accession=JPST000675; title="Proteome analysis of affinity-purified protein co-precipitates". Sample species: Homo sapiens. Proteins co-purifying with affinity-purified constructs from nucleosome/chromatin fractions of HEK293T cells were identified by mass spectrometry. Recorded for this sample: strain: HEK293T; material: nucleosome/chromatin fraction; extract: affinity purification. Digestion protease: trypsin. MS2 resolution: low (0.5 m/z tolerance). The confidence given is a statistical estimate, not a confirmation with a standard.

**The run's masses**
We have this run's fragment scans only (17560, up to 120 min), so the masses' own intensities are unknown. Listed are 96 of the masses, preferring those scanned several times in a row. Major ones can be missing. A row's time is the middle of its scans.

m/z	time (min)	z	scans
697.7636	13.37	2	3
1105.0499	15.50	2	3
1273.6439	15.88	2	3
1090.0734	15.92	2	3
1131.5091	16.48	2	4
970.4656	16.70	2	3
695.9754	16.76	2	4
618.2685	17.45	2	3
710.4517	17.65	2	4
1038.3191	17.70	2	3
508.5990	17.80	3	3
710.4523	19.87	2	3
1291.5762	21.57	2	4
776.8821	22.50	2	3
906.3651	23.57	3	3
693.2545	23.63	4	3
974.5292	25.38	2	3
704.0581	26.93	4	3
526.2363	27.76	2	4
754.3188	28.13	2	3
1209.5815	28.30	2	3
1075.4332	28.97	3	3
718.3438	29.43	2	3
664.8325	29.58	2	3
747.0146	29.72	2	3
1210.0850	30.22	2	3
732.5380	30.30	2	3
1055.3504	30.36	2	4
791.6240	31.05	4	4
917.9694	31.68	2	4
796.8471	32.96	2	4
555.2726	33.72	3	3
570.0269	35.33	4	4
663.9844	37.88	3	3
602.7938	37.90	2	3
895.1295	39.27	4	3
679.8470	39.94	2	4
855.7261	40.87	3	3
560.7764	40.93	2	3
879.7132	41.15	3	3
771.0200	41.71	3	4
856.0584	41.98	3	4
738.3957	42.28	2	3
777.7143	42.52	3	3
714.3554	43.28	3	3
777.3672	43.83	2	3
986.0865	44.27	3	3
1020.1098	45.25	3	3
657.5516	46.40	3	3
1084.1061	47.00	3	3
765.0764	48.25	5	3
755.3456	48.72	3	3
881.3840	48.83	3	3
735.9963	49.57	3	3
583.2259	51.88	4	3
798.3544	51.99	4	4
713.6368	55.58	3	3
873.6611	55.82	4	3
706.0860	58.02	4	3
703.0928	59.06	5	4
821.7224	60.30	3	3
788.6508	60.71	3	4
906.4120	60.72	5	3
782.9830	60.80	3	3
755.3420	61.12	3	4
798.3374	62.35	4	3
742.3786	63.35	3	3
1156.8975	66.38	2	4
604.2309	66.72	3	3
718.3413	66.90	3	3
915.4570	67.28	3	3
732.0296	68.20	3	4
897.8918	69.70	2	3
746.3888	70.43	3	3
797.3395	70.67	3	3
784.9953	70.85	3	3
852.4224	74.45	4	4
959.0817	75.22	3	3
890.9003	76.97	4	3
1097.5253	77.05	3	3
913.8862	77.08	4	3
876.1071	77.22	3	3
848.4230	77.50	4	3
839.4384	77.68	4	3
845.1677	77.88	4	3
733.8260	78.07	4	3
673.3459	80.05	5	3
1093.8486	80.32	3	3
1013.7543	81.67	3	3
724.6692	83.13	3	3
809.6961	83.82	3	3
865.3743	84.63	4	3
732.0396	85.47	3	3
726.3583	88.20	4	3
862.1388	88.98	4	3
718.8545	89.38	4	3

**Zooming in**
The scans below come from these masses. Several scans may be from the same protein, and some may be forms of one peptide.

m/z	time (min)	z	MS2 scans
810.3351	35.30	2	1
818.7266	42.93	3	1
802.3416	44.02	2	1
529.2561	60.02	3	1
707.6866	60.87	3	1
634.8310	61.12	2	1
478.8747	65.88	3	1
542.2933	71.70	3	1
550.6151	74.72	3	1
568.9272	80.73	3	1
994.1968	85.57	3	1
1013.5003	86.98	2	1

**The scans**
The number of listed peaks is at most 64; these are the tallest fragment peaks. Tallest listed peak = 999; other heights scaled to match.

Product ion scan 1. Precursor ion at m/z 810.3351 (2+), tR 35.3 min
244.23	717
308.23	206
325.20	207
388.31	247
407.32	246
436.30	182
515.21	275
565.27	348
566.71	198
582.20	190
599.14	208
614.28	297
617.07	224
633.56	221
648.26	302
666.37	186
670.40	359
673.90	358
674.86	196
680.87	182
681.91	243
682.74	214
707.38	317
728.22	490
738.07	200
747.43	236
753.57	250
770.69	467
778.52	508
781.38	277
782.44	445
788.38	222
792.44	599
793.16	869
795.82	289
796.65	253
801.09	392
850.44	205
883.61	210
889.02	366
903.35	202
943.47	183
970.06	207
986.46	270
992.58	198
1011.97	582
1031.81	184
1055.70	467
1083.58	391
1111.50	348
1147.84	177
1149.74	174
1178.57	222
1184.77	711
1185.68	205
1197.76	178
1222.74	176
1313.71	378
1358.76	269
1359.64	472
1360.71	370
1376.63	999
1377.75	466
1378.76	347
Leading candidate: FC[+57.0215]QEC[+57.0215]NNM[+15.9949]LYPK (confidence 99%)
Protein: DNA-directed RNA polymerase II subunit RPB9 (POLR2I, P36954)
Annotated peaks: 244.23 (y2+); 308.23 (b2+); 407.32 (y3+); 436.30 (b3+); 565.27 (b4+); 707.38 (b5-H2O+); 781.38 (y6+); 801.09 (prec-H2O++); 1055.70 (y8+); 1184.77 (y9+); 1185.68 (y9+ isotope); 1376.63 (b10+); 1377.75 (b10+ isotope)

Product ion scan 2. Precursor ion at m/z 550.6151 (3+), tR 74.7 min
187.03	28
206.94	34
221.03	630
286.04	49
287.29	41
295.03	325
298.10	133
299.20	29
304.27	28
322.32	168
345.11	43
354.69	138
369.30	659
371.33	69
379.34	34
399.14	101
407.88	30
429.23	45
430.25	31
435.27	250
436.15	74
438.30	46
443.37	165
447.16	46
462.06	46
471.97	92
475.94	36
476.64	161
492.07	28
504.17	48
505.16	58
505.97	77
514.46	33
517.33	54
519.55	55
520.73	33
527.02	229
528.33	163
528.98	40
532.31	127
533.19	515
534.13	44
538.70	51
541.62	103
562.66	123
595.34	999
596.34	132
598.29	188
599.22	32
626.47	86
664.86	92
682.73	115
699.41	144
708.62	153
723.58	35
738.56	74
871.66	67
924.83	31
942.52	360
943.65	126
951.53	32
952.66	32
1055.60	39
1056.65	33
Leading candidate: ADVIQATGDAIC[+57.0215]IFR (confidence 99%)
Protein: FACT complex subunit SSRP1 (SSRP1, Q08945)
Annotated peaks: 187.03 (b2+); 286.04 (b3+); 298.10 (y4++); 304.27 (y2-H2O+); 322.32 (y2+); 354.69 (y5++); 399.14 (b4+); 435.27 (y3+); 436.15 (y3+ isotope); 471.97 (b10++); 476.64 (y8++); 527.02 (y9++); 528.33 (b11++); 562.66 (y10++); 595.34 (y4+); 596.34 (y4+ isotope); 598.29 (b6+); 599.22 (b6+ isotope); 626.47 (y11++); 664.86 (b13++); 682.73 (y12++); 699.41 (b7+); 708.62 (y5+); 942.52 (b10+); 943.65 (b10+ isotope); 951.53 (y8+); 1055.60 (b11+); 1056.65 (b11+ isotope)

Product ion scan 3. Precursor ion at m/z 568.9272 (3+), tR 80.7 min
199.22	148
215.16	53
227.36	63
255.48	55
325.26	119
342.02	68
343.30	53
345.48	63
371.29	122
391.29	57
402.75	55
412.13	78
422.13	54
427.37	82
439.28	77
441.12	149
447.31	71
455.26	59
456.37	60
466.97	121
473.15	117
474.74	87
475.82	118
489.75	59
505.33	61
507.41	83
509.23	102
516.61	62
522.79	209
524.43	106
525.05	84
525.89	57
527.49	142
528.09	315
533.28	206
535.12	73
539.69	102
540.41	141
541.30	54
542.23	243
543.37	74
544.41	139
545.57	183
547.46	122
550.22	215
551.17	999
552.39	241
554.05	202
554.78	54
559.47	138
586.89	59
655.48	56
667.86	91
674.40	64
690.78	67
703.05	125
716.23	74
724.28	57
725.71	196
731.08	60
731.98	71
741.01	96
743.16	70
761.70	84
Leading candidate: no reliable match

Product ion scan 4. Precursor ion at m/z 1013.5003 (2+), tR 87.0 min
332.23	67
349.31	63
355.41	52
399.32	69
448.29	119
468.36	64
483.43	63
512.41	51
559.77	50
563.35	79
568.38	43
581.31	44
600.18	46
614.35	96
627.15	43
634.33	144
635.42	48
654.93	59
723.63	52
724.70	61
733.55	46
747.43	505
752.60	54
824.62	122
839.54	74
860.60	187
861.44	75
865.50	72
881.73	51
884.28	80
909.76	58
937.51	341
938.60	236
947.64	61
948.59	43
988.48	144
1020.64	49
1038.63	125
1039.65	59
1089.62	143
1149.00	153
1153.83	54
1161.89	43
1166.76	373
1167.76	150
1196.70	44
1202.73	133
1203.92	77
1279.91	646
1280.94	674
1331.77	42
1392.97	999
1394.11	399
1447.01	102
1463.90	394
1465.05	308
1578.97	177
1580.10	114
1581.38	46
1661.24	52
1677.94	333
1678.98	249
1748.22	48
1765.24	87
Leading candidate: ITHEVDELTQIIADVSQD (confidence 99%)
Protein: DNA-directed RNA polymerase II subunit RPB9 (POLR2I, P36954)
Annotated peaks: 332.23 (y3-NH3+); 349.31 (y3+); 448.29 (y4+); 563.35 (y5+); 634.33 (y6+); 635.42 (y6+ isotope); 747.43 (y7+); 824.62 (b7+); 860.60 (y8+); 861.44 (y8+ isotope); 909.76 (a8+); 937.51 (b8+); 938.60 (b8+ isotope); 988.48 (y9+); 1020.64 (b9-H2O+); 1038.63 (b9+); 1039.65 (b9+ isotope); 1089.62 (y10+); 1166.76 (b10+); 1167.76 (b10+ isotope); 1202.73 (y11+); 1203.92 (y11+ isotope); 1279.91 (b11+); 1331.77 (y12+); 1392.97 (b12+); 1394.11 (b12+ isotope); 1447.01 (y13+ or b13-NH3+); 1463.90 (b13+); 1465.05 (b13+ isotope); 1578.97 (b14+); 1580.10 (b14+ isotope); 1677.94 (b15+); 1678.98 (b15+ isotope); 1765.24 (b16+)

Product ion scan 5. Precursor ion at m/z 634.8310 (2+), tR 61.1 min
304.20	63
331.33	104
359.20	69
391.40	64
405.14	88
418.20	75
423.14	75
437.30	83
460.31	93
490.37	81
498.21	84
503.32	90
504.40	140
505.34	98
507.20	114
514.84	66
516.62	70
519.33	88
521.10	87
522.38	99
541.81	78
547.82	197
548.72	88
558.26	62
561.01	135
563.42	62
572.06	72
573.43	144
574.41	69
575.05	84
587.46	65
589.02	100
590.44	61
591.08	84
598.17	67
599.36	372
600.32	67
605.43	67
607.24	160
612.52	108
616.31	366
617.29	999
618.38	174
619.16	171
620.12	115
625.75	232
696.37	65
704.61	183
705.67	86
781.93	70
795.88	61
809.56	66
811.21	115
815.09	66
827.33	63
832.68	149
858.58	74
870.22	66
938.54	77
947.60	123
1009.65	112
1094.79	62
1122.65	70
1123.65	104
Leading candidate: SSFDKMIEAIK (confidence 99%)
Protein: FACT complex subunit SPT16 (SUPT16H, Q9Y5B9)
Annotated peaks: 304.20 (b3-H2O+); 331.33 (y3+); 437.30 (b4+); 460.31 (y4+); 547.82 (y9++); 573.43 (y5+); 574.41 (y5+ isotope); 625.75 (prec-H2O++); 696.37 (b6+); 704.61 (y6+); 705.67 (y6+ isotope); 809.56 (b7+); 832.68 (y7+); 938.54 (b8+); 947.60 (y8+); 1009.65 (b9+); 1122.65 (b10+)

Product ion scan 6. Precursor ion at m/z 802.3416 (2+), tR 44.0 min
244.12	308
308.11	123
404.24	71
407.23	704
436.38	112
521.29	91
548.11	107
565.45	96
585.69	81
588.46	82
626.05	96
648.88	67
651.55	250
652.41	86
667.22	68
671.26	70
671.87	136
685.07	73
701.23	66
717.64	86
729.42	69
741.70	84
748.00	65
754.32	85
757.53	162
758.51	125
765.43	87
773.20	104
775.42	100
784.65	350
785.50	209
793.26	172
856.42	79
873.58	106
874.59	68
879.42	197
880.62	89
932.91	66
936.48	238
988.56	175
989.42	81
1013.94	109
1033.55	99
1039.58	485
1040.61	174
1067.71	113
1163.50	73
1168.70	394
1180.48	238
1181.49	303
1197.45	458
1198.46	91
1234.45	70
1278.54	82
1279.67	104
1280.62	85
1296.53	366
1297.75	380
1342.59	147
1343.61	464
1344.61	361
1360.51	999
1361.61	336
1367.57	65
Compared with scan 1, this peptide measures about 15.99 Da lighter. Recurring here: that scan's b2+, y2+ and y3+. Moved by the same mass: scan 1's b10+ to 1360.51, y6+ to 765.43, y8+ to 1039.58, y9+ to 1168.70.
Leading candidate: FC[+57.0215]QEC[+57.0215]NNMLYPK (confidence 99%)
Protein: DNA-directed RNA polymerase II subunit RPB9 (POLR2I, P36954)
Annotated peaks: 244.12 (y2+); 308.11 (b2+); 407.23 (y3+); 548.11 (b4-NH3+); 648.88 (y10++); 765.43 (y6+); 793.26 (prec-H2O++); 879.42 (y7+); 1039.58 (y8+); 1040.61 (y8+ isotope); 1168.70 (y9+); 1180.48 (b9-NH3+); 1197.45 (b9+); 1198.46 (b9+ isotope); 1278.54 (y10-H2O+); 1296.53 (y10+); 1342.59 (b10-H2O+); 1360.51 (b10+); 1361.61 (b10+ isotope)

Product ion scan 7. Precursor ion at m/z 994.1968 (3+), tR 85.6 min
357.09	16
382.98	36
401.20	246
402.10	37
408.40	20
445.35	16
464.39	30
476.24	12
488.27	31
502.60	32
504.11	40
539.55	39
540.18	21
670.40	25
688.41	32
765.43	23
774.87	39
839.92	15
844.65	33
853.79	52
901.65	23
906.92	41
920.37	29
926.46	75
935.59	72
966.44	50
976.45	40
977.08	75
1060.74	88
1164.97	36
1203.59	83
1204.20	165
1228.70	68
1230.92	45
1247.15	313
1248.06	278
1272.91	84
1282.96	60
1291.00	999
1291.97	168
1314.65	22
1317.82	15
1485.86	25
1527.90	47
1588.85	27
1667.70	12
Leading candidate: HVYM[+15.9949]QQYLVNRIKELVVTFDAELR (confidence 80%); alternatively something unlisted (confidence 20%)
Protein: Cilia- and flagella-associated protein 44 (CFAP44, Q96MT7), if the peptide is right
Annotated peaks: 488.27 (y4+); 540.18 (b8++); 966.44 (b7+); 1247.15 (b20++); 1291.00 (y21++)

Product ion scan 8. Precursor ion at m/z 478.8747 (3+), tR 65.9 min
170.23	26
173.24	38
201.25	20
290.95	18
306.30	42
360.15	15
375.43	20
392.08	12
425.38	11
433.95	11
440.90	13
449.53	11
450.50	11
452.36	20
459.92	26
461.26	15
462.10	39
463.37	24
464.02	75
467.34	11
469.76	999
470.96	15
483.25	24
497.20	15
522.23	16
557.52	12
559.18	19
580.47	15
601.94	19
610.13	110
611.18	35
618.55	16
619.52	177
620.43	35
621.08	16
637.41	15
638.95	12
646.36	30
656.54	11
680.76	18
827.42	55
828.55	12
Leading candidate: no confident match

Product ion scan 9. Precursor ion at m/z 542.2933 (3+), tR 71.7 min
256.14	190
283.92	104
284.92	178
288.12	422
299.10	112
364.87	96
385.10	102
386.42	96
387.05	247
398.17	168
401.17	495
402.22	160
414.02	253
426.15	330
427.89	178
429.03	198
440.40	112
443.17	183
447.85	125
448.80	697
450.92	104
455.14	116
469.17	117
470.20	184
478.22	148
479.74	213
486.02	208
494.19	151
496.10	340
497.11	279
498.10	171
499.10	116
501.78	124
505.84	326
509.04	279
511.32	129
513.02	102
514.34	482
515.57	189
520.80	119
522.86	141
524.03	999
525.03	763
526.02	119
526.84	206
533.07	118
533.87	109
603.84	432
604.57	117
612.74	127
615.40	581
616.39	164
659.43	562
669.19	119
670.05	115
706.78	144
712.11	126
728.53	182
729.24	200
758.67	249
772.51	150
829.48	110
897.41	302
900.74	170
Leading candidate: GNENAN[+0.9840]GAPAITLLIR (confidence 75%); alternatively GN[+0.9840]ENANGAPAITLLIR (confidence 10%); alternatively GNEN[+0.9840]ANGAPAITLLIR (confidence 10%)
Protein: FACT complex subunit SPT16 (SUPT16H, Q9Y5B9)
Annotated peaks (top candidate): 288.12 (y2+); 401.17 (y3+); 402.22 (y3+ isotope); 448.80 (y8++); 469.17 (b5-NH3+); 505.84 (b11++); 513.02 (y10++); 514.34 (y4+); 603.84 (b13-H2O++); 612.74 (b13++); 615.40 (y5+); 616.39 (y5+ isotope); 728.53 (y6+); 729.24 (b8+); 897.41 (b10+)

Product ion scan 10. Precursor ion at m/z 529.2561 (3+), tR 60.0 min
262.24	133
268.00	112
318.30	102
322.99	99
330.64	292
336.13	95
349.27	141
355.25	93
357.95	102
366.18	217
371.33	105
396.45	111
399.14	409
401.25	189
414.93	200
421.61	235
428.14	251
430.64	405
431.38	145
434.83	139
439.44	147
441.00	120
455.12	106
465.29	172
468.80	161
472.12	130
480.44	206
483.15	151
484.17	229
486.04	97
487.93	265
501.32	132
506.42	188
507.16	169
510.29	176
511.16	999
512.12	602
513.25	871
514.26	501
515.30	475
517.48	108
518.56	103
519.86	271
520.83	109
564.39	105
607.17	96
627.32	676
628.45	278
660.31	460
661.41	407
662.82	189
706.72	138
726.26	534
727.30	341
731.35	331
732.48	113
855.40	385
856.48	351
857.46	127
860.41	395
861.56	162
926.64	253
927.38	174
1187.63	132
Leading candidate: [-17.0265]-QRMDLVEAFNHSR (confidence 99%)
Protein: Transcription termination factor 2 (TTF2, Q9UNY4)
Annotated peaks: 262.24 (y2+); 330.64 (y5++); 366.18 (y6++); 399.14 (b3+ or y3+); 428.14 (b7++); 430.64 (y7++); 480.44 (y8++); 513.25 (y4+); 627.32 (b5+); 628.45 (b5+ isotope); 660.31 (y5+); 662.82 (b11++); 726.26 (b6+); 731.35 (y6+); 732.48 (y6+ isotope); 855.40 (b7+); 860.41 (y7+); 861.56 (y7+ isotope); 1187.63 (y10+ or b10+)

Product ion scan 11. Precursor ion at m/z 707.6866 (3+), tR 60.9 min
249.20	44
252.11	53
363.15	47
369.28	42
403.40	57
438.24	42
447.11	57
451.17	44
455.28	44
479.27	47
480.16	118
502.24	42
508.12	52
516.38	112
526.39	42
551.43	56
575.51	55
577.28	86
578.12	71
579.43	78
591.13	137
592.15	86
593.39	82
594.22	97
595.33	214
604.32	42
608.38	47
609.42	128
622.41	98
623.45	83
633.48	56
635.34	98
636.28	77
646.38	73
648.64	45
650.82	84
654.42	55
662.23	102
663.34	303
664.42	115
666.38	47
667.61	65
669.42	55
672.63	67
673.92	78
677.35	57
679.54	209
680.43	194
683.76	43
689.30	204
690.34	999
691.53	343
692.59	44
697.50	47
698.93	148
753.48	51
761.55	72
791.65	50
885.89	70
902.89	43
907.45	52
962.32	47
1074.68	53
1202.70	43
Leading candidate: KGEPGMHGAPGPMGPKGPPGHK (confidence 55%); alternatively something unlisted (confidence 45%)
Protein: Collagen alpha-1(XV) chain (COL15A1, P39059), if the peptide is right
Annotated peaks: 369.28 (b7++); 438.24 (y4+); 451.17 (b5-H2O+); 761.55 (y16++); 962.32 (b10+)

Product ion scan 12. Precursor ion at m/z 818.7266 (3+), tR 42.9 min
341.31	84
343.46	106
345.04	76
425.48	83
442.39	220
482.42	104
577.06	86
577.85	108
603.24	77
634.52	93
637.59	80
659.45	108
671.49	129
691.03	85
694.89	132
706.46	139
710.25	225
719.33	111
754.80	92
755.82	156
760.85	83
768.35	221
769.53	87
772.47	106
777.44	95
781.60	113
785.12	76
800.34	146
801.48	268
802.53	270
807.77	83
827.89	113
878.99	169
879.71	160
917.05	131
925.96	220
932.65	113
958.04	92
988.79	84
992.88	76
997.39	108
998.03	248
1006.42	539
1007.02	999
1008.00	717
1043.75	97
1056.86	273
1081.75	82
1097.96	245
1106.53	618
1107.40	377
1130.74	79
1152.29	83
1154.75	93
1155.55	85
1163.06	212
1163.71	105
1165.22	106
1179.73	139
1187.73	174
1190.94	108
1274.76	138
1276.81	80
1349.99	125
Leading candidate: KITVPGNFQGHSGAQC[+57.0215]ITC[+57.0215]SYK picked at isotope +1 (confidence 90%)
Protein: FACT complex subunit SSRP1 (SSRP1, Q08945)
Annotated peaks: 343.46 (b3+); 442.39 (b4+); 706.46 (y12++); 958.04 (y17++); 1006.42 (y18++); 1106.53 (y20++); 1130.74 (y9+); 1163.06 (y21++); 1179.73 (b11+); 1187.73 (y10+); 1274.76 (y11+)

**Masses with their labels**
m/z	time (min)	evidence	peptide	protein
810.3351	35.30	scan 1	FC[+57.0215]QEC[+57.0215]NNM[+15.9949]LYPK	POLR2I
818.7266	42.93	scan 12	KITVPGNFQGHSGAQC[+57.0215]ITC[+57.0215]SYK picked at isotope +1	SSRP1
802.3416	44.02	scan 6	FC[+57.0215]QEC[+57.0215]NNMLYPK	POLR2I
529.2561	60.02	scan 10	[-17.0265]-QRMDLVEAFNHSR	TTF2
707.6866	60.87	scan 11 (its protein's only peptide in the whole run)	KGEPGMHGAPGPMGPKGPPGHK (uncertain)	COL15A1, if the peptide is right (rests on one peptide)
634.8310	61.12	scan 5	SSFDKMIEAIK	SUPT16H
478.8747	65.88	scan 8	no label	-
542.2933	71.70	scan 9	GNENAN[+0.9840]GAPAITLLIR (site uncertain)	SUPT16H
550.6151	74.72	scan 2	ADVIQATGDAIC[+57.0215]IFR	SSRP1
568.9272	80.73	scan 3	no label	-
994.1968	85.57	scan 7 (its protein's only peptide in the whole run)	HVYM[+15.9949]QQYLVNRIKELVVTFDAELR (uncertain)	CFAP44, if the peptide is right (rests on one peptide)
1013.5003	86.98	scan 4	ITHEVDELTQIIADVSQD	POLR2I

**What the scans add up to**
- Scans 1, 4 and 6: 2 peptides of DNA-directed RNA polymerase II subunit RPB9 (POLR2I, P36954). These scans cover residues 16-27 and 58-75 of its 125 residues.
- Scans 2 and 12: 2 peptides of FACT complex subunit SSRP1 (SSRP1, Q08945). These scans cover residues 189-203 and 325-346 of its 709 residues.
- Scans 5 and 9: 2 peptides of FACT complex subunit SPT16 (SUPT16H, Q9Y5B9). These scans cover residues 93-108 and 116-126 of its 1047 residues.